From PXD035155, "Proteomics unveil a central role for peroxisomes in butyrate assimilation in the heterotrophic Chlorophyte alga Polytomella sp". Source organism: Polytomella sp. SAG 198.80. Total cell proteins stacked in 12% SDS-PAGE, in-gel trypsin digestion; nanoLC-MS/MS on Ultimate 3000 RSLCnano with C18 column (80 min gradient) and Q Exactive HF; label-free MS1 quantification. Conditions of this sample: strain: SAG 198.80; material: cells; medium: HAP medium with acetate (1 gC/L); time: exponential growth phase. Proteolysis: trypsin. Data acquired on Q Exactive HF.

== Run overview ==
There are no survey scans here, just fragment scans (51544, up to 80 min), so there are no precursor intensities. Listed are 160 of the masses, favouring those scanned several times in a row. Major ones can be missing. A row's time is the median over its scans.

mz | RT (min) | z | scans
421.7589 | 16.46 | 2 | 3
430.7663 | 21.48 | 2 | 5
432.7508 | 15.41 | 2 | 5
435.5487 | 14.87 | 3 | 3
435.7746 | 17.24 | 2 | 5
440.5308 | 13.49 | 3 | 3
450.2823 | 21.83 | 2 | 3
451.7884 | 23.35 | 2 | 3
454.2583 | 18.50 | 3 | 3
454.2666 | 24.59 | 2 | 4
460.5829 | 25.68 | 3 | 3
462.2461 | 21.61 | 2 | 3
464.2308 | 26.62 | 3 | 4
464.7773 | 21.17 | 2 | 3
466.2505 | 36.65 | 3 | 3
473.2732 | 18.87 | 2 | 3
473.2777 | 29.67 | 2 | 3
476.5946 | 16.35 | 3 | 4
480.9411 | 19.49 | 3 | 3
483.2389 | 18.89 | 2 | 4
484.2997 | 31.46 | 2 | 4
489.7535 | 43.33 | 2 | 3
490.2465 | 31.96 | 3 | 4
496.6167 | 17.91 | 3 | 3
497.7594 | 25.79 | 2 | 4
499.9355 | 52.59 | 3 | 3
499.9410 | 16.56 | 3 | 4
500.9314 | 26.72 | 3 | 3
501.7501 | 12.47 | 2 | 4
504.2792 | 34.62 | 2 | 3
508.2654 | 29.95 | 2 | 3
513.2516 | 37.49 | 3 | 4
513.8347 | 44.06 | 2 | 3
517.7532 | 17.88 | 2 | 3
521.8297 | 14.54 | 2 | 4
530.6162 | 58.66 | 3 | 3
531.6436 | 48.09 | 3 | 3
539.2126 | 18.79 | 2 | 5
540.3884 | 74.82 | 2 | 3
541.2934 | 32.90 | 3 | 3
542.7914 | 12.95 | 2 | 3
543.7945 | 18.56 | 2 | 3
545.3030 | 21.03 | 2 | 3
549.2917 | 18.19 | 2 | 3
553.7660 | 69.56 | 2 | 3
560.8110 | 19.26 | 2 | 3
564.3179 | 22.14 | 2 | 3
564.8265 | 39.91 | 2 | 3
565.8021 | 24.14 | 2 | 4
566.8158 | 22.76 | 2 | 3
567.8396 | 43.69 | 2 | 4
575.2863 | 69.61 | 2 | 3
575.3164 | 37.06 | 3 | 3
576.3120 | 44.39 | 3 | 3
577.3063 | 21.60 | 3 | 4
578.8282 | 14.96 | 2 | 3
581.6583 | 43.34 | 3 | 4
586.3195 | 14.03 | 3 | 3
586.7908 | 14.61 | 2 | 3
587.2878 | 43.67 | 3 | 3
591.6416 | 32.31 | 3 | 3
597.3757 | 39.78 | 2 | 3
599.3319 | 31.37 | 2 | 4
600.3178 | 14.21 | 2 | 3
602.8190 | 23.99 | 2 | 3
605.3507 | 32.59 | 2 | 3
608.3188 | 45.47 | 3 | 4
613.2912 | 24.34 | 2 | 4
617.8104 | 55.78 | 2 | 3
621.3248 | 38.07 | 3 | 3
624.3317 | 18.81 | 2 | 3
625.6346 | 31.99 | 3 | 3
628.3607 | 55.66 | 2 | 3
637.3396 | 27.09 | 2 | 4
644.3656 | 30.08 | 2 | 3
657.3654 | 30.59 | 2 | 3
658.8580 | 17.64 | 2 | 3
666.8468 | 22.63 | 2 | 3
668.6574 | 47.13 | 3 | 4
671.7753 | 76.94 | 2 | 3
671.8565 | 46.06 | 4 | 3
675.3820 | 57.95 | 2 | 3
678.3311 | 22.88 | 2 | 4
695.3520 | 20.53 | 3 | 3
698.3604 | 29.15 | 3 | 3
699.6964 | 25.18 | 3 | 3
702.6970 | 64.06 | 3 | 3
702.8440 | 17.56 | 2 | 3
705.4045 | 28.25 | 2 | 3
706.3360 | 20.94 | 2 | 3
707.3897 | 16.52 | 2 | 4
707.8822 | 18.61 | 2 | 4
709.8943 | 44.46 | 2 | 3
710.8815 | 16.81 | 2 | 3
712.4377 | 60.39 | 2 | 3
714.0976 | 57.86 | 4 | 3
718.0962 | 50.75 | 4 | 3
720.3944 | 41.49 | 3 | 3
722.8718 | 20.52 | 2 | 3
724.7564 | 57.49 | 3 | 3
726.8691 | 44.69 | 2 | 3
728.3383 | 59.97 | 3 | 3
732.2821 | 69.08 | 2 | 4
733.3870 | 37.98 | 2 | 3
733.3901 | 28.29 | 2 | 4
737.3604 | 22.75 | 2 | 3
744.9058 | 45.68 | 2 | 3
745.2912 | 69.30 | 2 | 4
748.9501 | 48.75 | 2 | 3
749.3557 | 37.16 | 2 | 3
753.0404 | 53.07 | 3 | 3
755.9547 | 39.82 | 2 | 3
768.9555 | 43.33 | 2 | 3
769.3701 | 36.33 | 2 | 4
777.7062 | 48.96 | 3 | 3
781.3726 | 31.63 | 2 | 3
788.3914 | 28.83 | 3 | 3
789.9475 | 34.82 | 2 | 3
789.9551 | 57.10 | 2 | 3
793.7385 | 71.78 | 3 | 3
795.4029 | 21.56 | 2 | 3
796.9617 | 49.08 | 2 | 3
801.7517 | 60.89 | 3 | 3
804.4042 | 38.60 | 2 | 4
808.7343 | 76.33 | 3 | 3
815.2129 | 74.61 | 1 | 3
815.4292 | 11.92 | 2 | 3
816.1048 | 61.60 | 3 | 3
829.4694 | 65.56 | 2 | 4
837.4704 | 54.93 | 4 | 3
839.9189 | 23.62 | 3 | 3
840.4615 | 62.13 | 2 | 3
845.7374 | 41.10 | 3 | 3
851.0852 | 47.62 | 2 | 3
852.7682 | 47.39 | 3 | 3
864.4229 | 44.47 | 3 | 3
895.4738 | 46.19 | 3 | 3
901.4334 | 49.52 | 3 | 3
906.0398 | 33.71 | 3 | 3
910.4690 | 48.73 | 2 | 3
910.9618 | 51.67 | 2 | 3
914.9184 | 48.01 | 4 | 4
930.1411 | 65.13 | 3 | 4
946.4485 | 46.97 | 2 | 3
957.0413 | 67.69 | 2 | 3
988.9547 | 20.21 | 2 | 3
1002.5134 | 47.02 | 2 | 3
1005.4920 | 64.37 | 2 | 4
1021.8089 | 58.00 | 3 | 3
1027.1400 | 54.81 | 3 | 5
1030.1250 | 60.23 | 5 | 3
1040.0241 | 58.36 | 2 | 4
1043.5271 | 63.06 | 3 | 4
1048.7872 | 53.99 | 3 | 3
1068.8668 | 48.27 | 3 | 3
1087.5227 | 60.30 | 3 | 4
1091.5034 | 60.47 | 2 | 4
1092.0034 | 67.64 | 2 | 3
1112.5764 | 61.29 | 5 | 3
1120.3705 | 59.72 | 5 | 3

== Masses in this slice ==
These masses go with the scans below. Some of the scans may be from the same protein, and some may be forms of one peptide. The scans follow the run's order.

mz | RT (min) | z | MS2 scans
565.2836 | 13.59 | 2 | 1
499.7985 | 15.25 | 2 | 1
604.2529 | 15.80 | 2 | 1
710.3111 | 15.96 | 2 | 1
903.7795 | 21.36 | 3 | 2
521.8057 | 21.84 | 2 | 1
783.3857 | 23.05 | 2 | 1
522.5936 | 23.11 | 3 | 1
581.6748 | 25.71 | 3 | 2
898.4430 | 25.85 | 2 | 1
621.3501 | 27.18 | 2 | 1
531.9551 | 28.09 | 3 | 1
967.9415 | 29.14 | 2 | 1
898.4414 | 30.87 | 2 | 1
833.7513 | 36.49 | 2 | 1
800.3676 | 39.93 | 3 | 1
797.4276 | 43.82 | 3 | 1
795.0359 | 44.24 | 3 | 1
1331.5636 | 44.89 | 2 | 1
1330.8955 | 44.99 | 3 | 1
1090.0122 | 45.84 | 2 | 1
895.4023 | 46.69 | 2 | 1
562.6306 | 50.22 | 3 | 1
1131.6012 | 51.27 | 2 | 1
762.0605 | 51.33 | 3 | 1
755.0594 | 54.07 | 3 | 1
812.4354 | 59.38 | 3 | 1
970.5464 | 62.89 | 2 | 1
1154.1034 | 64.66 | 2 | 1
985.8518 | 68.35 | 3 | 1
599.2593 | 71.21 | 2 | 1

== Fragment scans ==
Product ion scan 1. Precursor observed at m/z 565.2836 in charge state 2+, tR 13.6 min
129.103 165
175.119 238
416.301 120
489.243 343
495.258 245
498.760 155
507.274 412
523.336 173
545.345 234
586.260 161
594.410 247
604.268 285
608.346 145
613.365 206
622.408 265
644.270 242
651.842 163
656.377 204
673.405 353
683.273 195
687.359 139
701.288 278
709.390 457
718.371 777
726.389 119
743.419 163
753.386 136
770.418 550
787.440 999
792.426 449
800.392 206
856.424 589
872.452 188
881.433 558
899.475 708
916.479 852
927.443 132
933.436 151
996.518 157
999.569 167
Assignments: 129.10 (y1-H2O), 495.26 (y4), 608.35 (y5), 709.39 (y6), 792.43 (y7-CH4SO), 856.42 (y7)
Best match: SSVM[Oxidation]TIANYK
Posterior probability: 0.90
Other contenders: none found
Protein: Uncharacterized protein (PPAR00522_LOCUS8672, A0A7S0YEP6, Polytomella parva)

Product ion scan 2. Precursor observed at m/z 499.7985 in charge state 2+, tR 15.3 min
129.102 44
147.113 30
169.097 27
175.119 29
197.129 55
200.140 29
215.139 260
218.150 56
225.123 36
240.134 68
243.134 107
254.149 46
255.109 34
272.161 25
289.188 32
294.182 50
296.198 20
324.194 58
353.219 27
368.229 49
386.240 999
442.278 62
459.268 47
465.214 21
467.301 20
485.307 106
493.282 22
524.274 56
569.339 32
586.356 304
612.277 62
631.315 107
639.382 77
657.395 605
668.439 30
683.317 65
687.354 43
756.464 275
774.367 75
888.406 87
Assignments: 129.10 (y1-H2O), 147.11 (y1), 169.10 (int. PA), 197.13 (int. VP), 200.14 (y2-H2O), 215.14 (a2), 218.15 (y2), 225.12 (b2-H2O), 240.13 (int. PAA), 243.13 (b2), 272.16 (y3-NH3), 289.19 (y3), 324.19 (b3-H2O), 368.23 (y4-H2O), 386.24 (y4), 485.31 (y5), 586.36 (y6), 639.38 (y7-H2O), 657.40 (y7), 756.46 (y8)
Best match: ELVATVPAAK
Posterior probability: 0.99
Other contenders: none found
Protein: Malonyl-CoA:ACP transacylase (MAT) domain-containing protein (PPAR00522_LOCUS7849, A0A6U0V705, Polytomella parva)

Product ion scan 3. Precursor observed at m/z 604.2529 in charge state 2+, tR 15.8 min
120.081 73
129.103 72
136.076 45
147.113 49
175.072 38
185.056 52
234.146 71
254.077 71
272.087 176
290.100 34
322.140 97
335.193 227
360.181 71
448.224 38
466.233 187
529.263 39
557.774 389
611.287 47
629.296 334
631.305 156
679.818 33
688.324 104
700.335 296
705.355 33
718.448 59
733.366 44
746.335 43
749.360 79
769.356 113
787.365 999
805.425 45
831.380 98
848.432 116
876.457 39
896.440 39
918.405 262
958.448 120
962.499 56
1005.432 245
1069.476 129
Assignments: 129.10 (y1-H2O), 136.08 (imm Y), 147.11 (y1), 175.07 (a2), 185.06 (b2-H2O), 234.15 (y2), 272.09 (b3-H2O), 290.10 (b3), 322.14 (int. SAY), 335.19 (y3), 448.22 (y4-H2O), 466.23 (y4), 611.29 (y5-H2O), 629.30 (y5), 700.34 (y6), 769.36 (y7-H2O), 787.37 (y7), 918.41 (y8), 1005.43 (y9)
Best match: DSSMSAYMTSK
Posterior probability: 0.99
Other contenders: none found
Protein: Histidine kinase/HSP90-like ATPase domain-containing protein (PPAR00522_LOCUS4329, A0A7S0YC02, Polytomella parva)

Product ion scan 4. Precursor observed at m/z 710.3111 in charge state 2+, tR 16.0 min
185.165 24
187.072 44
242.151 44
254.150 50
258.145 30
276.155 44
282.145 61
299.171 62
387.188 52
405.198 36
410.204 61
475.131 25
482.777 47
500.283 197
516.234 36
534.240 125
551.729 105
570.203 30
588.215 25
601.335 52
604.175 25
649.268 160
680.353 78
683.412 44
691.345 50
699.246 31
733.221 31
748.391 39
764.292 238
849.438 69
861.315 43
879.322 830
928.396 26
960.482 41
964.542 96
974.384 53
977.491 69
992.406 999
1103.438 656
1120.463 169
Assignments: 187.07 (b2), 242.15 (int. LQ), 258.15 (y2-H2O), 276.16 (y2), 282.15 (b3-H2O), 299.17 (int. GLQ), 387.19 (y3-H2O), 405.20 (y3), 410.20 (b4-H2O), 475.13 (int. DDDE), 516.23 (y4-H2O), 534.24 (y4), 551.73 (y9-H2O^2), 649.27 (y5), 764.29 (y6), 861.32 (y7-H2O), 879.32 (y7), 992.41 (y8), 1103.44 (y9-NH3), 1120.46 (y9)
Best match: EGLQLDDDEEEK
Posterior probability: 0.99
Other contenders: none found
Protein: Histidine kinase/HSP90-like ATPase domain-containing protein (PPAR00522_LOCUS4329, A0A7S0YC02, Polytomella parva)

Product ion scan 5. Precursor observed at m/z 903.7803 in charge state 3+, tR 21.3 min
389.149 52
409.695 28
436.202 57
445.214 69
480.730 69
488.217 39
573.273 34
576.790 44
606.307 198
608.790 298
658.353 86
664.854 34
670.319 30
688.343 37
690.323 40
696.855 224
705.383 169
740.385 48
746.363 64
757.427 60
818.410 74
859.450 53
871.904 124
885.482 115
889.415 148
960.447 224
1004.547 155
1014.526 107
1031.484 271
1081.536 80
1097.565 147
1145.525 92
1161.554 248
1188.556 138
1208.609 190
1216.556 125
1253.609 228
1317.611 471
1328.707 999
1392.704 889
Assignments: 389.15 (int. PSGM[Oxidation]), 409.70 (b7^2), 436.20 (y4), 445.21 (b8^2), 480.73 (b9^2), 488.22 (int. PSGM[Oxidation]V), 573.27 (b11^2), 606.31 (y6), 608.79 (b12^2), 664.85 (y14-CH4SO^2), 688.34 (y7-NH3), 690.32 (b6), 696.86 (y14^2), 705.38 (y7), 889.42 (b8), 960.45 (b9), 1004.55 (y10), 1031.48 (b10), 1081.54 (b11-CH4SO), 1145.53 (b11), 1208.61 (y12), 1216.56 (b12), 1317.61 (b13), 1328.71 (y14-CH4SO), 1392.70 (y14)
Best match: IRGESM[Oxidation]QAAANATPSGM[Oxidation]VSIVGLDSSK
Posterior probability: 0.99
Other contenders: none found
Protein: Malonyl-CoA:ACP transacylase (MAT) domain-containing protein (PPAR00522_LOCUS7849, A0A6U0V705, Polytomella parva)

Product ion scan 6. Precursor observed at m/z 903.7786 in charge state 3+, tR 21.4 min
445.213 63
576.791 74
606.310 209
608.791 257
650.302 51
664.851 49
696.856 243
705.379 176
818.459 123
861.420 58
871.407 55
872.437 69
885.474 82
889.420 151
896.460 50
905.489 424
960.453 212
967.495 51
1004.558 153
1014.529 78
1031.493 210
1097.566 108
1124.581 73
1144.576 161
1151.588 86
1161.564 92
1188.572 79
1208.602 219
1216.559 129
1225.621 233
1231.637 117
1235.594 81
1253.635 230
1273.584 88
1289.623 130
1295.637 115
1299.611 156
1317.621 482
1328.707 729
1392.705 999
The same precursor as scan 5 and at about the same time. The peaks in common include scan 5's b12^2, b13, y6, y7, y10, y12, y14 and y14^2.
Assignments: 445.21 (b8^2), 606.31 (y6), 608.79 (b12^2), 650.30 (b13-H2O^2), 664.85 (y14-CH4SO^2), 696.86 (y14^2), 705.38 (y7), 818.46 (y8), 861.42 (a8), 871.41 (b8-H2O), 889.42 (b8), 896.46 (b9-CH4SO), 905.49 (y9), 960.45 (b9), 967.50 (b10-CH4SO), 1004.56 (y10), 1031.49 (b10), 1151.59 (y11), 1188.57 (a12), 1208.60 (y12), 1216.56 (b12), 1273.58 (b26-NH3^2), 1289.62 (y26-H2O^2), 1295.64 (y13), 1299.61 (b13-H2O), 1317.62 (b13), 1328.71 (y14-CH4SO), 1392.71 (y14)
Best match: IRGESM[Oxidation]QAAANATPSGM[Oxidation]VSIVGLDSSK
Posterior probability: 0.99
Other contenders: none found
Protein: Malonyl-CoA:ACP transacylase (MAT) domain-containing protein (PPAR00522_LOCUS7849, A0A6U0V705, Polytomella parva)

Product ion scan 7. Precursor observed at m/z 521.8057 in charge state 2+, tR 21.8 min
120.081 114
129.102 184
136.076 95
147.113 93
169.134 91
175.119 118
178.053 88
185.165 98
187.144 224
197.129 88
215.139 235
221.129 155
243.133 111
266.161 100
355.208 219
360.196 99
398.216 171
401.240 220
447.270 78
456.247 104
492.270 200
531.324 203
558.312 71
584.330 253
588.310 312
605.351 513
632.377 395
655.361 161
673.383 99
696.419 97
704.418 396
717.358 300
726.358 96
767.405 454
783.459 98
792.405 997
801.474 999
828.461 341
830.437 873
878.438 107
Assignments: no assignments
Best match: unassigned

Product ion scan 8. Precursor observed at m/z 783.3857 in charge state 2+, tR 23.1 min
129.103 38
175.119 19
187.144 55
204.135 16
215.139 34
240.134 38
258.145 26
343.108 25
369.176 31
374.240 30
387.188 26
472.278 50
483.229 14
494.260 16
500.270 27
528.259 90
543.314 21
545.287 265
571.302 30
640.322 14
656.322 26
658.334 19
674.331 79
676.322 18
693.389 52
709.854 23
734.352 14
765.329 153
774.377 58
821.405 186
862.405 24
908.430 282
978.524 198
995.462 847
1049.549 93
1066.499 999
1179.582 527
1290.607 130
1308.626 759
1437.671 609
Assignments: 175.12 (y1), 240.13 (b2-H2O), 258.15 (b2), 369.18 (b3-H2O), 387.19 (b3), 472.28 (a4), 500.27 (b4), 528.26 (y4-NH3), 545.29 (y4), 656.32 (y5-H2O), 658.33 (b6), 674.33 (y5), 774.38 (p-H2O^2), 821.41 (y6), 908.43 (y7), 995.46 (y8), 1066.50 (y9), 1179.58 (y10), 1290.61 (y11-H2O), 1308.63 (y11), 1437.67 (y12)
Best match: KEELASSFEPLC[Carbamidomethyl]R
Posterior probability: 0.99
Other contenders: none found
Protein: Histidine kinase/HSP90-like ATPase domain-containing protein (PPAR00522_LOCUS4329, A0A7S0YC02, Polytomella parva)

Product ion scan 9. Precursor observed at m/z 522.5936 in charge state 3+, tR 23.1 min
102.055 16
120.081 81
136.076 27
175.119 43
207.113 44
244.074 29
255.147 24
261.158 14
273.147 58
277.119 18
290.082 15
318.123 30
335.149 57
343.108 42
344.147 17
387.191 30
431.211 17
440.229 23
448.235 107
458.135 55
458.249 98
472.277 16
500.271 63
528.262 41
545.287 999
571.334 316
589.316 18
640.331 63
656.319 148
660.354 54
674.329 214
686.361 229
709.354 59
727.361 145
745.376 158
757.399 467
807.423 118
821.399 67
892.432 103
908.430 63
The same neutral mass as scan 8, at another charge and at about the same time. Shared peaks include scan 8's b3, b4, y1, y4, y5, y6 and y7.
Assignments: 102.06 (imm E), 120.08 (imm F), 175.12 (y1), 273.15 (y4^2), 277.12 (int. FE), 318.12 (y2-NH3), 335.15 (y2), 387.19 (b3), 431.21 (y3-NH3), 448.24 (y3), 472.28 (a4), 500.27 (b4), 528.26 (y4-NH3), 545.29 (y4), 640.33 (b6-H2O), 656.32 (y5-H2O), 674.33 (y5), 727.36 (b7-H2O), 745.38 (b7), 821.40 (y6), 892.43 (b8), 908.43 (y7)
Best match: KEELASSFEPLC[Carbamidomethyl]R
Posterior probability: 0.99
Other contenders: none found
Protein: Histidine kinase/HSP90-like ATPase domain-containing protein (PPAR00522_LOCUS4329, A0A7S0YC02, Polytomella parva)

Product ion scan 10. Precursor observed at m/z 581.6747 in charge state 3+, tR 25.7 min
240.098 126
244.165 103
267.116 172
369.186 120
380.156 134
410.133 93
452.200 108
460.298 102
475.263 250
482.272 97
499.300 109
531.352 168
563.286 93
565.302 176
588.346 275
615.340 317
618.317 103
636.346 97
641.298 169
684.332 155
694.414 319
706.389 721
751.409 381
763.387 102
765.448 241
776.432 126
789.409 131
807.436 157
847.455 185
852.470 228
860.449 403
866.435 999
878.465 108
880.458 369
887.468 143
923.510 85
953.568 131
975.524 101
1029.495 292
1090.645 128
Assignments: 244.17 (y2), 706.39 (b13-NH3^2), 847.46 (b8), 953.57 (y9), 1090.65 (y10)
Best match: IAFLAHHGILQQVAPK
Posterior probability: 0.60
Other contenders: none found
Protein: SET domain-containing protein (PPAR00522_LOCUS16340, A0A7S0YJP3, Polytomella parva), if the peptide is right
Likely co-fragmented peptide: MYDYLAATGR [z=2] - 475.26 (y5), 588.35 (y6), 751.41 (y7), 866.44 (y8), 1029.50 (y9)

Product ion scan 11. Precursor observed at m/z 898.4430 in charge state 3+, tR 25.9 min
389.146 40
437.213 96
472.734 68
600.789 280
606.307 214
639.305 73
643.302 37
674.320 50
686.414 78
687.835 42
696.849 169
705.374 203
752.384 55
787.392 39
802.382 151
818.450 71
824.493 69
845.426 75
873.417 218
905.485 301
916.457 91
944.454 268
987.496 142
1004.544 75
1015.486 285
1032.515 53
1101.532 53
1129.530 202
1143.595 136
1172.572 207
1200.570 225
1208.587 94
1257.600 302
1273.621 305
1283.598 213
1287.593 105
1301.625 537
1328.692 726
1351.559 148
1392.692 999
Relative to scan 6, this peptide measures about 16.01 Da lighter. Shared peaks include that scan's y6, y7, y8, y9, y10, y14 and y14^2. Shifted by that mass, divided by the ion's charge: scan 6's b8 to 873.42, b8^2 to 437.21, b9 to 944.45, b10 to 1015.49, b12 to 1200.57.
Assignments: 389.15 (int. PSGM[Oxidation]), 437.21 (b8^2), 472.73 (b9^2), 600.79 (b12^2), 606.31 (y6), 674.32 (b6), 687.84 (y14-H2O^2), 696.85 (y14^2), 705.37 (y7), 802.38 (b7), 818.45 (y8), 845.43 (a8), 873.42 (b8), 905.49 (y9), 916.46 (a9), 944.45 (b9), 987.50 (a10), 1004.54 (y10), 1015.49 (b10), 1101.53 (a11), 1129.53 (b11), 1172.57 (a12), 1200.57 (b12), 1273.62 (a13), 1283.60 (b13-H2O), 1301.63 (b13), 1328.69 (y14-CH4SO), 1392.69 (y14)
Best match: IRGESMQAAANATPSGM[Oxidation]VSIVGLDSSK
Posterior probability: 0.99
Other contenders: none found
Protein: Malonyl-CoA:ACP transacylase (MAT) domain-containing protein (PPAR00522_LOCUS7849, A0A6U0V705, Polytomella parva)

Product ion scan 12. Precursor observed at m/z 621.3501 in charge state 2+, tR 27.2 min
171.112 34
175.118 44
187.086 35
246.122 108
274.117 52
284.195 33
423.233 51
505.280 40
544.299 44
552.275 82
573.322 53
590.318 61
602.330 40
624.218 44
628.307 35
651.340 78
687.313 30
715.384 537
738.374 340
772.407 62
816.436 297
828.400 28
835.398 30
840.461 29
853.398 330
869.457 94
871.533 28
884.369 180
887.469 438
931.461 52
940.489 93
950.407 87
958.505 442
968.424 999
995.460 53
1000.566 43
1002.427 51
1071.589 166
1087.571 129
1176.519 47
Assignments: 171.11 (b2), 175.12 (y1), 284.20 (b3), 715.38 (y6), 816.44 (y7), 869.46 (y8-H2O), 887.47 (y8), 940.49 (y9-H2O), 958.51 (y9), 1071.59 (y10)
Best match: VALAATPFQAPR
Posterior probability: 0.99
Other contenders: none found
Protein: Malonyl-CoA:ACP transacylase (MAT) domain-containing protein (PPAR00522_LOCUS7849, A0A6U0V705, Polytomella parva)

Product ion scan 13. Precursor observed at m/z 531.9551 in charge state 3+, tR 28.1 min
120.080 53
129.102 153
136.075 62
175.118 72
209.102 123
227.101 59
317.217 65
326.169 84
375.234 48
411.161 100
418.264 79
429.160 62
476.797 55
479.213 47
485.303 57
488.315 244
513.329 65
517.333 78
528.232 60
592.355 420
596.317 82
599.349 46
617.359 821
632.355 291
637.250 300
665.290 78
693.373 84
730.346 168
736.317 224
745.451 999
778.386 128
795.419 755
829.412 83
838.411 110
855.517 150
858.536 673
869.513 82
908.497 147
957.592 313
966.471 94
Assignments: 175.12 (y1), 209.10 (b2), 227.10 (int. PE), 326.17 (int. PEV), 375.23 (y3), 411.16 (b4), 429.16 (int. SDPE), 488.32 (y4), 592.36 (y10^2), 599.35 (y5-H2O), 617.36 (y5), 637.25 (b6), 693.37 (y12^2), 736.32 (b7), 745.45 (y6), 858.54 (y7), 957.59 (y8)
Best match: AHSDPEVIKEILSR
Posterior probability: 0.99
Other contenders: none found
Protein: Malonyl-CoA:ACP transacylase (MAT) domain-containing protein (PPAR00522_LOCUS7849, A0A6U0V705, Polytomella parva)

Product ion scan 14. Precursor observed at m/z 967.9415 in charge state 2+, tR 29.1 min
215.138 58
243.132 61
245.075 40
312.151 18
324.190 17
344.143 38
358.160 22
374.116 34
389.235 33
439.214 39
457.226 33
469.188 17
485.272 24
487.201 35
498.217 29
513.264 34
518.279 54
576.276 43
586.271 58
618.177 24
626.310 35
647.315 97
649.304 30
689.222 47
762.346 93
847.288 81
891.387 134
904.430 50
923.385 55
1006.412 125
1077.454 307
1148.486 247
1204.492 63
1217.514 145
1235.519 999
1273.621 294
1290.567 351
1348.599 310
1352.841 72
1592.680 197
Assignments: 215.14 (a2), 243.13 (b2), 245.08 (int. DE), 324.19 (b3-H2O), 344.14 (int. VDE), 358.16 (int. DEI), 374.12 (int. EDE), 389.24 (y3), 439.21 (b4-H2O), 457.23 (b4), 487.20 (int. DEEI), 518.28 (y4), 586.27 (b5), 647.32 (y5), 762.35 (y6), 891.39 (y7), 1006.41 (y8), 1077.45 (y9), 1148.49 (y10), 1217.51 (y11-H2O), 1235.52 (y11), 1348.60 (y12), 1592.68 (y14)
Best match: ELVDEISAADEDEEIEK selected as M+1
Posterior probability: 0.99
Other contenders: none found
Protein: SET domain-containing protein (PPAR00522_LOCUS16340, A0A7S0YJP3, Polytomella parva)

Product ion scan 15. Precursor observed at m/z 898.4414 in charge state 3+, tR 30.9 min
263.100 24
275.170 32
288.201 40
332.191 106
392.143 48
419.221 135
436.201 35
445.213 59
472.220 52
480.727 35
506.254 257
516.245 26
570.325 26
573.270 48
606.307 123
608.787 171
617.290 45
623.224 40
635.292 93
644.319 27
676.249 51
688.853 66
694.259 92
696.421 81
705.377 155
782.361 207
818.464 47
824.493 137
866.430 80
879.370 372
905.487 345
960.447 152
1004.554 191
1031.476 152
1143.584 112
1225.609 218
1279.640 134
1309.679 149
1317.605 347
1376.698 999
Same precursor as scan 11, but 5 min later. A modification may sit on another residue here, which would move the fragments between the two sites. Shared peaks include that scan's y6, y7, y8, y9 and y10.
Assignments: 436.20 (y4), 445.21 (b8^2), 472.22 (b9-NH3^2), 480.73 (b9^2), 516.25 (b10^2), 573.27 (b11^2), 606.31 (y6), 608.79 (b12^2), 688.85 (y14^2), 705.38 (y7), 818.46 (y8), 905.49 (y9), 960.45 (b9), 1004.55 (y10), 1031.48 (b10), 1279.64 (y13), 1317.61 (b13), 1376.70 (y14)
Best match: IRGESM[Oxidation]QAAANATPSGMVSIVGLDSSK
Posterior probability: 0.99
Other contenders: none found
Protein: Malonyl-CoA:ACP transacylase (MAT) domain-containing protein (PPAR00522_LOCUS7849, A0A6U0V705, Polytomella parva)

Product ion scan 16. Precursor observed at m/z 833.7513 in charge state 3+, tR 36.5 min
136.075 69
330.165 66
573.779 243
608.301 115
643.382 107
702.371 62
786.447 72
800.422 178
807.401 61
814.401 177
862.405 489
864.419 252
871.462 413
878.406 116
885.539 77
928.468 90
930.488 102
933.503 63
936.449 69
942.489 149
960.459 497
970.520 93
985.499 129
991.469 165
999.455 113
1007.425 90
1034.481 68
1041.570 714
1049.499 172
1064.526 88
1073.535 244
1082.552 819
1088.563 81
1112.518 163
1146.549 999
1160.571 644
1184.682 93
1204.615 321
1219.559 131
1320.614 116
Assignments: 136.08 (imm Y), 573.78 (y12^2), 608.30 (y6), 800.42 (y9-CH4SO), 807.40 (y8), 864.42 (y9), 871.46 (b8), 970.52 (b9), 985.50 (y11-CH4SO), 1041.57 (b10), 1049.50 (y11), 1082.55 (y12-CH4SO), 1146.55 (y12), 1204.62 (b11)
Best match: FDGVKPNIVAYFPGQGAQSVGM[Oxidation]AK selected as M+2
Posterior probability: 0.90
Other contenders: none found
Protein: Malonyl-CoA:ACP transacylase (MAT) domain-containing protein (PPAR00522_LOCUS7849, A0A6U0V705, Polytomella parva)

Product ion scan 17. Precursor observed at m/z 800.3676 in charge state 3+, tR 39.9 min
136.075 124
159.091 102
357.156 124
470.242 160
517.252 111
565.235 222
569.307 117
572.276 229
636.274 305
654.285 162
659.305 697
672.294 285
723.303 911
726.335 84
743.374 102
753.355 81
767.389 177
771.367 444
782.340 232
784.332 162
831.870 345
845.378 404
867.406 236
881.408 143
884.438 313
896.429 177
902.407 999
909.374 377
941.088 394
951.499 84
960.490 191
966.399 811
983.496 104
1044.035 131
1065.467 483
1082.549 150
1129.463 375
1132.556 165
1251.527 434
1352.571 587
Assignments: 136.08 (imm Y), 159.09 (imm W), 357.16 (int. PC[Carbamidomethyl]V), 470.24 (int. PC[Carbamidomethyl]VL), 565.24 (y4), 569.31 (int. PC[Carbamidomethyl]VLV), 572.28 (y5-CH4SO), 636.27 (y5), 654.29 (b6-H2O), 659.31 (y6-CH4SO), 672.29 (b6), 723.30 (y6), 743.37 (a7), 753.36 (b7-H2O), 771.37 (b7), 845.38 (y7-CH4SO), 884.44 (b8), 902.41 (y8-CH4SO), 909.37 (y7), 966.40 (y8), 983.50 (b9), 1065.47 (y9-CH4SO), 1129.46 (y9), 1251.53 (y11-CH4SO), 1352.57 (y12-CH4SO)
Best match: IVDSPC[Carbamidomethyl]VLVTGEYGWSANM[Oxidation]ER
Posterior probability: 0.90
Other contenders: none found
Protein: Histidine kinase/HSP90-like ATPase domain-containing protein (PPAR00522_LOCUS4329, A0A7S0YC02, Polytomella parva)

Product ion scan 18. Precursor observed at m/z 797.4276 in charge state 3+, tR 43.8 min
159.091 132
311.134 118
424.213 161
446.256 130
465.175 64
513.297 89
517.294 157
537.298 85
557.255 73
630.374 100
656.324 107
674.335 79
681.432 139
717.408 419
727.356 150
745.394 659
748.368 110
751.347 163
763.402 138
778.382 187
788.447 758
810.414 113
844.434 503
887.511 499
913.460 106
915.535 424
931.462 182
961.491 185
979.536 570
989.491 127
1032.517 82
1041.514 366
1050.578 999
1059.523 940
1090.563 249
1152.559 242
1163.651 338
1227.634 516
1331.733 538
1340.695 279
Assignments: 446.26 (y4), 517.29 (y5), 630.37 (y6), 656.32 (b6-H2O), 674.34 (b6), 717.41 (y7), 727.36 (b7-H2O), 788.45 (y8), 844.43 (b8), 887.51 (y9), 913.46 (b9-H2O), 931.46 (b9), 1041.51 (b10-H2O), 1050.58 (y10), 1059.52 (b10), 1163.65 (y11), 1227.63 (b12), 1331.73 (y13), 1340.70 (b13)
Best match: KELDSTAVSQPAIYVASLAAVEK
Posterior probability: 0.99
Other contenders: none found
Protein: Malonyl-CoA:ACP transacylase (MAT) domain-containing protein (PPAR00522_LOCUS7849, A0A6U0V705, Polytomella parva)

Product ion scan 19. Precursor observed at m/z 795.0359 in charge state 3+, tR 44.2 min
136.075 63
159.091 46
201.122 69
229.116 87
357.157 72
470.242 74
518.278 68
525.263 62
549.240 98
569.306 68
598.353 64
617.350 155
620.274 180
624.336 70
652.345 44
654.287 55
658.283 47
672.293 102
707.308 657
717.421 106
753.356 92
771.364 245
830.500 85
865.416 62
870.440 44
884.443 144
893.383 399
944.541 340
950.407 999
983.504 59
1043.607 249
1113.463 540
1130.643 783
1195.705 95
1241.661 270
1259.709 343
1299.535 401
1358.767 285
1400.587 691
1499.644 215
Relative to scan 17, the neutral mass is about 16.00 Da lighter. Recurring here: that scan's b6, b7, b8 and b9. Shifted by that mass: scan 17's y4 to 549.24, y5 to 620.27, y6 to 707.31, y7 to 893.38, y8 to 950.41.
Assignments: 136.08 (imm Y), 159.09 (imm W), 201.12 (int. VT), 357.16 (int. PC[Carbamidomethyl]V), 470.24 (int. PC[Carbamidomethyl]VL), 549.24 (y4), 569.31 (int. PC[Carbamidomethyl]VLV), 620.27 (y5), 654.29 (b6-H2O), 672.29 (b6), 707.31 (y6), 753.36 (b7-H2O), 771.36 (b7), 884.44 (b8), 893.38 (y7), 950.41 (y8), 983.50 (b9), 1113.46 (y9), 1299.54 (y11), 1400.59 (y12), 1499.64 (y13)
Best match: IVDSPC[Carbamidomethyl]VLVTGEYGWSANMER
Posterior probability: 0.99
Other contenders: none found
Protein: Histidine kinase/HSP90-like ATPase domain-containing protein (PPAR00522_LOCUS4329, A0A7S0YC02, Polytomella parva)

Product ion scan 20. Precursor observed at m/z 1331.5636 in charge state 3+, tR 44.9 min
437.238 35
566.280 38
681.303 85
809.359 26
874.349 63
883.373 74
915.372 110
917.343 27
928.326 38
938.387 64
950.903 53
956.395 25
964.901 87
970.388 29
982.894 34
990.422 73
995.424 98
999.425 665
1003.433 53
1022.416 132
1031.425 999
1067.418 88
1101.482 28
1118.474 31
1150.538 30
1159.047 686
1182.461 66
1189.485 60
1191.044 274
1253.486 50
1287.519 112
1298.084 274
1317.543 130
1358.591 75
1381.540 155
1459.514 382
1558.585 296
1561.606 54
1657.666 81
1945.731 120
Assignments: 437.24 (int. PPLE), 566.28 (int. PPLEE), 681.30 (int. PPLEED), 938.39 (y8), 950.90 (y18-CH4SO^2), 982.89 (y18^2), 999.43 (y19-CH4SO^2), 1003.43 (y9-CH4SO), 1022.42 (y19-H2O^2), 1031.43 (y19^2), 1067.42 (y9), 1101.48 (b10), 1182.46 (y10), 1189.49 (y11-CH4SO), 1253.49 (y11), 1317.54 (y13-CH4SO), 1358.59 (b13), 1381.54 (y13), 1561.61 (y15-CH4SO)
Best match: LGLSIDEDEEGEAVDEDLPPLEEDGAADEGSRM[Oxidation]EEVD selected as M+2
Posterior probability: 0.90
Other contenders: none found
Protein: Histidine kinase/HSP90-like ATPase domain-containing protein (PPAR00522_LOCUS4329, A0A7S0YC02, Polytomella parva)

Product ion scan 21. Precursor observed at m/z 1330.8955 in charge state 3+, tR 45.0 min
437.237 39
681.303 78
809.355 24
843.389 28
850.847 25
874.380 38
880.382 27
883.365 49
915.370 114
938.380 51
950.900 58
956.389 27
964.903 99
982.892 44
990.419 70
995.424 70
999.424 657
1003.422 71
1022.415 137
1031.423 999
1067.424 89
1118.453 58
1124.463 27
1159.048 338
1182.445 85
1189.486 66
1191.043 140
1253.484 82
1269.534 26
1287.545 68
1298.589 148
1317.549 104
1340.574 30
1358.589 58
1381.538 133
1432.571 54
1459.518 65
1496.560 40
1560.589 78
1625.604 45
Assignments: 437.24 (int. PPLE), 681.30 (int. PPLEED), 843.39 (b8), 874.38 (y8-CH4SO), 938.38 (y8), 950.90 (y18-CH4SO^2), 982.89 (y18^2), 999.42 (y19-CH4SO^2), 1003.42 (y9-CH4SO), 1022.42 (y19-H2O^2), 1031.42 (y19^2), 1067.42 (y9), 1118.45 (y10-CH4SO), 1182.45 (y10), 1189.49 (y11-CH4SO), 1253.48 (y11), 1269.53 (b12-H2O), 1287.55 (b12), 1317.55 (y13-CH4SO), 1340.57 (b13-H2O), 1358.59 (b13), 1381.54 (y13), 1432.57 (y14-CH4SO), 1496.56 (y14), 1625.60 (y15)
Best match: LGLSIDEDEEGEAVDEDLPPLEEDGAADEGSRM[Oxidation]EEVD
Posterior probability: 0.90
Other contenders: none found
Protein: Histidine kinase/HSP90-like ATPase domain-containing protein (PPAR00522_LOCUS4329, A0A7S0YC02, Polytomella parva)

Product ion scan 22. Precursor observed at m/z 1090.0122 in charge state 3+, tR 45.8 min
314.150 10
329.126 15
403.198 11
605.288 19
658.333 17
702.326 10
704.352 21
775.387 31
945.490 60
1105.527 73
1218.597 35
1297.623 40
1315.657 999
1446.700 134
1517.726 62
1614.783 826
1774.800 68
Assignments: no assignments
Best match: no peptide assigned

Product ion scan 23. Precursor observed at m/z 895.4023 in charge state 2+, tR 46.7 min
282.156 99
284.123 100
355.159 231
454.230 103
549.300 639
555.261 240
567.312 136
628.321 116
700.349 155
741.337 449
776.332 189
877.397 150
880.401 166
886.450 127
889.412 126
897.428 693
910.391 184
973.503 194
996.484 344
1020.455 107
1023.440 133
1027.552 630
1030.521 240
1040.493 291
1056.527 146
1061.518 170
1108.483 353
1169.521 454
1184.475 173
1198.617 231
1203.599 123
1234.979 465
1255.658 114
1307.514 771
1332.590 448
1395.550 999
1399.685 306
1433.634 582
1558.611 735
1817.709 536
Assignments: 1040.49 (y8), 1169.52 (y9), 1332.59 (y10), 1433.63 (y11)
Best match: ASPTTYEEDLIEYMK
Posterior probability: 0.90
Other contenders: none found
Protein: SET domain-containing protein (PPAR00522_LOCUS16340, A0A7S0YJP3, Polytomella parva)

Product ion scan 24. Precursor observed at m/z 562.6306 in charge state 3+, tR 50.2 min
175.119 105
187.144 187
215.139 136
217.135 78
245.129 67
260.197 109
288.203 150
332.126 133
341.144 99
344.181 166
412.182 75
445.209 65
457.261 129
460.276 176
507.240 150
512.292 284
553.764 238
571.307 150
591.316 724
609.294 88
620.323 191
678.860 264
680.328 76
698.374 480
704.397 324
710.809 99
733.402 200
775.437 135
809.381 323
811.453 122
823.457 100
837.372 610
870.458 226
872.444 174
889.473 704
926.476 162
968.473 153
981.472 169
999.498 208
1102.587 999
Assignments: 187.14 (a2), 215.14 (b2), 260.20 (y2), 332.13 (int. MAE), 341.14 (int. NPE), 344.18 (b3), 412.18 (int. PENA), 445.21 (int. IMAE), 457.26 (b4), 460.28 (y4), 571.31 (b5), 591.32 (y5), 704.40 (y6), 775.44 (y7), 872.44 (y8-NH3), 889.47 (y8)
Best match: TLEINPENAIMAELK
Posterior probability: 0.99
Other contenders: none found
Protein: Histidine kinase/HSP90-like ATPase domain-containing protein (PPAR00522_LOCUS4329, A0A7S0YC02, Polytomella parva)

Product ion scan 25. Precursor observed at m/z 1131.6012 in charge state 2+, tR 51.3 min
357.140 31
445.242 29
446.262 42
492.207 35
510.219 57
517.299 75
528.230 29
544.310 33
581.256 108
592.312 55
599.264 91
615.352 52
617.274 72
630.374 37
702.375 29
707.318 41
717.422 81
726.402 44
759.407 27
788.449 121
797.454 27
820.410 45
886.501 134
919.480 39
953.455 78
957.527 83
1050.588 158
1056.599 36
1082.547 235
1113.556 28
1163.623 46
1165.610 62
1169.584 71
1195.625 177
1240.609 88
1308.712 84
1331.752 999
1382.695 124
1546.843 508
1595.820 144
Against scan 18, this peptide measures about 128.07 Da lighter. Recurring here: scan 18's y4, y5, y6, y7, y8, y10 and y13.
Assignments: 445.24 (int. PAIY), 446.26 (y4), 517.30 (y5), 528.23 (b5-H2O), 544.31 (int. PAIYV), 599.26 (b6-H2O), 615.35 (int. PAIYVA), 617.27 (b6), 630.37 (y6), 717.42 (y7), 788.45 (y8), 1050.59 (y10), 1331.75 (y13), 1546.84 (y15)
Best match: ELDSTAVSQPAIYVASLAAVEK
Posterior probability: 0.90
Other contenders: none found
Protein: Malonyl-CoA:ACP transacylase (MAT) domain-containing protein (PPAR00522_LOCUS7849, A0A6U0V705, Polytomella parva)

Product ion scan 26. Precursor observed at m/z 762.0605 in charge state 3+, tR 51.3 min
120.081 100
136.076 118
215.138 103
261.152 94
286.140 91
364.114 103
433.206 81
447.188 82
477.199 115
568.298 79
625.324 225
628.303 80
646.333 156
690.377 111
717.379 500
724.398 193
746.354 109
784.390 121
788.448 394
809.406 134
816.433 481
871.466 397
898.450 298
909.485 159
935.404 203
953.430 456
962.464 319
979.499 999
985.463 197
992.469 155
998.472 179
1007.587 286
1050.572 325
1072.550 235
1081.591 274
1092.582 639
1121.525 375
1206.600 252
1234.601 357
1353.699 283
Assignments: no assignments
Best match: unidentified

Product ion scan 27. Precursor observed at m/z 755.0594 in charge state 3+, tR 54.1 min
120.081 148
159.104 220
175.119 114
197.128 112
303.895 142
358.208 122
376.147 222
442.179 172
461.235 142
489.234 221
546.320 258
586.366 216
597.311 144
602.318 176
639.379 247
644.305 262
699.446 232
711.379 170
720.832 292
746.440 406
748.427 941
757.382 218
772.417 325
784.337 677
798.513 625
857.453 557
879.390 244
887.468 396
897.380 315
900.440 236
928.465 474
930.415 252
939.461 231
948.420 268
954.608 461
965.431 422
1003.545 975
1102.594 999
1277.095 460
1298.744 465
Assignments: 120.08 (imm F), 546.32 (y5), 644.31 (int. PFNEGV), 746.44 (y7), 948.42 (b9-NH3), 965.43 (b9), 1003.55 (y9), 1102.59 (y10), 1298.74 (y12)
Best match: FSSPFNEGVPVVEQSISQAIK
Posterior probability: 0.90
Other contenders: none found
Protein: Uncharacterized protein (PPAR00522_LOCUS8672, A0A7S0YEP6, Polytomella parva)

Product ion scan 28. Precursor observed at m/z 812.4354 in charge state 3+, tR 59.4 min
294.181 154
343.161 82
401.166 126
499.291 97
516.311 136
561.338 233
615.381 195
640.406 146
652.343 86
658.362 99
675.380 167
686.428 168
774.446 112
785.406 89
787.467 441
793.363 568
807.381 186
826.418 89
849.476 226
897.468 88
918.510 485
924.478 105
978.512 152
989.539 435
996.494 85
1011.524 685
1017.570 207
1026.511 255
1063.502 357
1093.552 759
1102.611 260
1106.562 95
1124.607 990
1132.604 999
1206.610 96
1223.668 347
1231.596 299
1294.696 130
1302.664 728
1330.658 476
Assignments: 499.29 (y4-NH3), 516.31 (y4), 615.38 (y5), 640.41 (b6), 652.34 (y11^2), 686.43 (y6), 785.41 (b14-NH3^2), 787.47 (b7), 849.48 (y7), 918.51 (b8), 978.51 (y8), 1017.57 (b9), 1093.55 (y9), 1132.60 (b10)
Best match: KGLEVLFMVDPIDEYAVQQLK
Posterior probability: 0.99
Other contenders: none found
Protein: Histidine kinase/HSP90-like ATPase domain-containing protein (PPAR00522_LOCUS4329, A0A7S0YC02, Polytomella parva)

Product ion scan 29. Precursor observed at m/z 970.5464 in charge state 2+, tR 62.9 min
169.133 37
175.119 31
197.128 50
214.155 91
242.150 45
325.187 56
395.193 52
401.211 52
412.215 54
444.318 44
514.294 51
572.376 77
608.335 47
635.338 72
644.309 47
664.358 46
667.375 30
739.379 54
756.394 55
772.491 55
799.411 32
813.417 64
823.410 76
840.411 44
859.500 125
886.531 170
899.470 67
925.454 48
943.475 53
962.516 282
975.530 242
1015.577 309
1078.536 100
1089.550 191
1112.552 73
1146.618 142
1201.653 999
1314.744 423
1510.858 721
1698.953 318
Assignments: 169.13 (int. PV-CO), 197.13 (int. PV), 214.16 (a2), 242.15 (b2), 325.19 (b3-H2O), 412.22 (b4-H2O), 444.32 (y4), 572.38 (y5), 608.34 (b6-H2O), 739.38 (int. PVLWEN), 772.49 (y7), 886.53 (y8), 1015.58 (y9), 1201.65 (y10), 1314.74 (y11), 1510.86 (y13), 1698.95 (y15)
Best match: QITSPVLWENTVQALLK
Posterior probability: 0.99
Other contenders: none found
Protein: Malonyl-CoA:ACP transacylase (MAT) domain-containing protein (PPAR00522_LOCUS7849, A0A6U0V705, Polytomella parva)

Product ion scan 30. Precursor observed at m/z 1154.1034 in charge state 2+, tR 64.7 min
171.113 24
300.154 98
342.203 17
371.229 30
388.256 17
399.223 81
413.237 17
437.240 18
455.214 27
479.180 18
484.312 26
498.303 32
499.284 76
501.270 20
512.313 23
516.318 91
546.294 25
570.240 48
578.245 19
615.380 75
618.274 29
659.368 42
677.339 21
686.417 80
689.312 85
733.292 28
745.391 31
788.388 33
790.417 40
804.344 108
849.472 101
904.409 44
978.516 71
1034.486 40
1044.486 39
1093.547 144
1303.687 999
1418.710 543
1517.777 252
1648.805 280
Relative to scan 28, this peptide measures about 128.09 Da lighter. Recurring here: that scan's y4, y5, y6, y7, y8 and y9. Moved by the same mass: that scan's b6 to 512.31 (b5 here), b7 to 659.37 (b6 here), b8 to 790.42 (b7 here).
Assignments: 171.11 (b2), 300.15 (b3), 342.20 (int. LEV), 371.23 (y3-NH3), 388.26 (y3), 399.22 (b4), 455.21 (int. PIDE), 484.31 (a5), 498.30 (y4-H2O), 499.28 (y4-NH3), 512.31 (b5), 516.32 (y4), 615.38 (y5), 618.27 (int. PIDEY), 659.37 (b6), 686.42 (y6), 689.31 (int. PIDEYA), 790.42 (b7), 849.47 (y7), 978.52 (y8), 1093.55 (y9), 1303.69 (y11), 1418.71 (y12), 1517.78 (y13), 1648.81 (y14)
Best match: GLEVLFMVDPIDEYAVQQLK
Posterior probability: 0.99
Other contenders: none found
Protein: Histidine kinase/HSP90-like ATPase domain-containing protein (PPAR00522_LOCUS4329, A0A7S0YC02, Polytomella parva)

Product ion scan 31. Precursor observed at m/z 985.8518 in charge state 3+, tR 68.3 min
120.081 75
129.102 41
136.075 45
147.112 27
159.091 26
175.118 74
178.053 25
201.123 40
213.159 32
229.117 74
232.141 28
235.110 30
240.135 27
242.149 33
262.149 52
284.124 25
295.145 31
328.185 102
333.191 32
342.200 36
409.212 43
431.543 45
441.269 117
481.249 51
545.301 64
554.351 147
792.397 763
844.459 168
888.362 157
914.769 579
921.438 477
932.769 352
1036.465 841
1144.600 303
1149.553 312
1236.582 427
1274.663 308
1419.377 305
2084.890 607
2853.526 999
Assignments: 120.08 (imm F), 175.12 (y1), 201.12 (a2), 213.16 (int. LV), 229.12 (b2), 262.15 (y2), 328.19 (b3), 441.27 (b4), 554.35 (b5), 792.40 (y7), 921.44 (y8), 1036.47 (y9), 1149.55 (y10), 1236.58 (y11)
Best match: DLVLLLFETALLSSGFSLDEPNTFASR
Posterior probability: 0.90
Other contenders: none found
Protein: Histidine kinase/HSP90-like ATPase domain-containing protein (PPAR00522_LOCUS4329, A0A7S0YC02, Polytomella parva)

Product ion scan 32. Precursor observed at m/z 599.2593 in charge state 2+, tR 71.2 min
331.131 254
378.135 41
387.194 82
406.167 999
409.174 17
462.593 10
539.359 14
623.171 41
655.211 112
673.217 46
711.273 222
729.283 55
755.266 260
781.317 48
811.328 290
Assignments: no assignments
Best match: no reliable match

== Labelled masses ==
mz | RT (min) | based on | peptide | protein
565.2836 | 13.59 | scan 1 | SSVM[Oxidation]TIANYK | Uncharacterized protein (A0A7S0YEP6)
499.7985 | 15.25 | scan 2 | ELVATVPAAK | Malonyl-CoA:ACP transacylase (MAT) domain-containing protein (A0A6U0V705)
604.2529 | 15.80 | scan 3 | DSSMSAYMTSK | Histidine kinase/HSP90-like ATPase domain-containing protein (A0A7S0YC02)
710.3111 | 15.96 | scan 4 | EGLQLDDDEEEK | Histidine kinase/HSP90-like ATPase domain-containing protein (A0A7S0YC02)
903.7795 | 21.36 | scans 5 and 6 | IRGESM[Oxidation]QAAANATPSGM[Oxidation]VSIVGLDSSK | Malonyl-CoA:ACP transacylase (MAT) domain-containing protein (A0A6U0V705)
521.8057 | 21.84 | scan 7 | not assigned | -
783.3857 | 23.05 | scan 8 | KEELASSFEPLC[Carbamidomethyl]R | Histidine kinase/HSP90-like ATPase domain-containing protein (A0A7S0YC02)
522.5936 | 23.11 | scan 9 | KEELASSFEPLC[Carbamidomethyl]R | Histidine kinase/HSP90-like ATPase domain-containing protein (A0A7S0YC02)
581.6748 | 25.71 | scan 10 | IAFLAHHGILQQVAPK (uncertain) | SET domain-containing protein (A0A7S0YJP3), if the peptide is right
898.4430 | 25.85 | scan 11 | IRGESMQAAANATPSGM[Oxidation]VSIVGLDSSK | Malonyl-CoA:ACP transacylase (MAT) domain-containing protein (A0A6U0V705)
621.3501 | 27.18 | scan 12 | VALAATPFQAPR | Malonyl-CoA:ACP transacylase (MAT) domain-containing protein (A0A6U0V705)
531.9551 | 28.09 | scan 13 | AHSDPEVIKEILSR | Malonyl-CoA:ACP transacylase (MAT) domain-containing protein (A0A6U0V705)
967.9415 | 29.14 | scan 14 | ELVDEISAADEDEEIEK selected as M+1 | SET domain-containing protein (A0A7S0YJP3)
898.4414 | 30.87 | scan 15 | IRGESM[Oxidation]QAAANATPSGMVSIVGLDSSK | Malonyl-CoA:ACP transacylase (MAT) domain-containing protein (A0A6U0V705)
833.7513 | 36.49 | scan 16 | FDGVKPNIVAYFPGQGAQSVGM[Oxidation]AK selected as M+2 | Malonyl-CoA:ACP transacylase (MAT) domain-containing protein (A0A6U0V705)
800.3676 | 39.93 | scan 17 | IVDSPC[Carbamidomethyl]VLVTGEYGWSANM[Oxidation]ER | Histidine kinase/HSP90-like ATPase domain-containing protein (A0A7S0YC02)
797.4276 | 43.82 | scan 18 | KELDSTAVSQPAIYVASLAAVEK | Malonyl-CoA:ACP transacylase (MAT) domain-containing protein (A0A6U0V705)
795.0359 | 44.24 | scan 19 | IVDSPC[Carbamidomethyl]VLVTGEYGWSANMER | Histidine kinase/HSP90-like ATPase domain-containing protein (A0A7S0YC02)
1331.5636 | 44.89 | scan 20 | LGLSIDEDEEGEAVDEDLPPLEEDGAADEGSRM[Oxidation]EEVD selected as M+2 | Histidine kinase/HSP90-like ATPase domain-containing protein (A0A7S0YC02)
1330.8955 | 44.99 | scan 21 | LGLSIDEDEEGEAVDEDLPPLEEDGAADEGSRM[Oxidation]EEVD | Histidine kinase/HSP90-like ATPase domain-containing protein (A0A7S0YC02)
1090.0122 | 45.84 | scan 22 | not assigned | -
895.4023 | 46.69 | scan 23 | ASPTTYEEDLIEYMK | SET domain-containing protein (A0A7S0YJP3)
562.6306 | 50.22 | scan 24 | TLEINPENAIMAELK | Histidine kinase/HSP90-like ATPase domain-containing protein (A0A7S0YC02)
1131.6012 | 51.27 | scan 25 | ELDSTAVSQPAIYVASLAAVEK | Malonyl-CoA:ACP transacylase (MAT) domain-containing protein (A0A6U0V705)
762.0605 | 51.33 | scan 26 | not assigned | -
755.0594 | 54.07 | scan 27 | FSSPFNEGVPVVEQSISQAIK | Uncharacterized protein (A0A7S0YEP6)
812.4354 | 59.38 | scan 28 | KGLEVLFMVDPIDEYAVQQLK | Histidine kinase/HSP90-like ATPase domain-containing protein (A0A7S0YC02)
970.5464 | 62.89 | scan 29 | QITSPVLWENTVQALLK | Malonyl-CoA:ACP transacylase (MAT) domain-containing protein (A0A6U0V705)
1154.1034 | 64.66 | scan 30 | GLEVLFMVDPIDEYAVQQLK | Histidine kinase/HSP90-like ATPase domain-containing protein (A0A7S0YC02)
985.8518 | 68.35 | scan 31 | DLVLLLFETALLSSGFSLDEPNTFASR | Histidine kinase/HSP90-like ATPase domain-containing protein (A0A7S0YC02)
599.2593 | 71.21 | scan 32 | not assigned | -

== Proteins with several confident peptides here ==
- Scans 1 and 27: 2 peptides of Uncharacterized protein (PPAR00522_LOCUS8672, A0A7S0YEP6, Polytomella parva). These scans cover residues 29-49 and 56-65 of its 113 residues.
- Scans 2, 5, 6, 11, 12, 13, 15, 16, 18, 25 and 29: 8 peptides of Malonyl-CoA:ACP transacylase (MAT) domain-containing protein (PPAR00522_LOCUS7849, A0A6U0V705, Polytomella parva). These scans cover residues 42-75, 99-121, 165-191, 267-278 and 289-319 of its 352 residues.
- Scans 3, 4, 8, 9, 17, 19, 20, 21, 24, 28, 30 and 31: 9 peptides of Histidine kinase/HSP90-like ATPase domain-containing protein (PPAR00522_LOCUS4329, A0A7S0YC02, Polytomella parva). These scans cover residues 483-503, 516-527, 530-542, 561-581, 590-600, 602-616, 630-656 and 663-699 of its 699 residues.
- Scans 14 and 23: 2 peptides of SET domain-containing protein (PPAR00522_LOCUS16340, A0A7S0YJP3, Polytomella parva). These scans cover residues 565-581 and 618-632 of its 701 residues. Scan 10 may belong here too.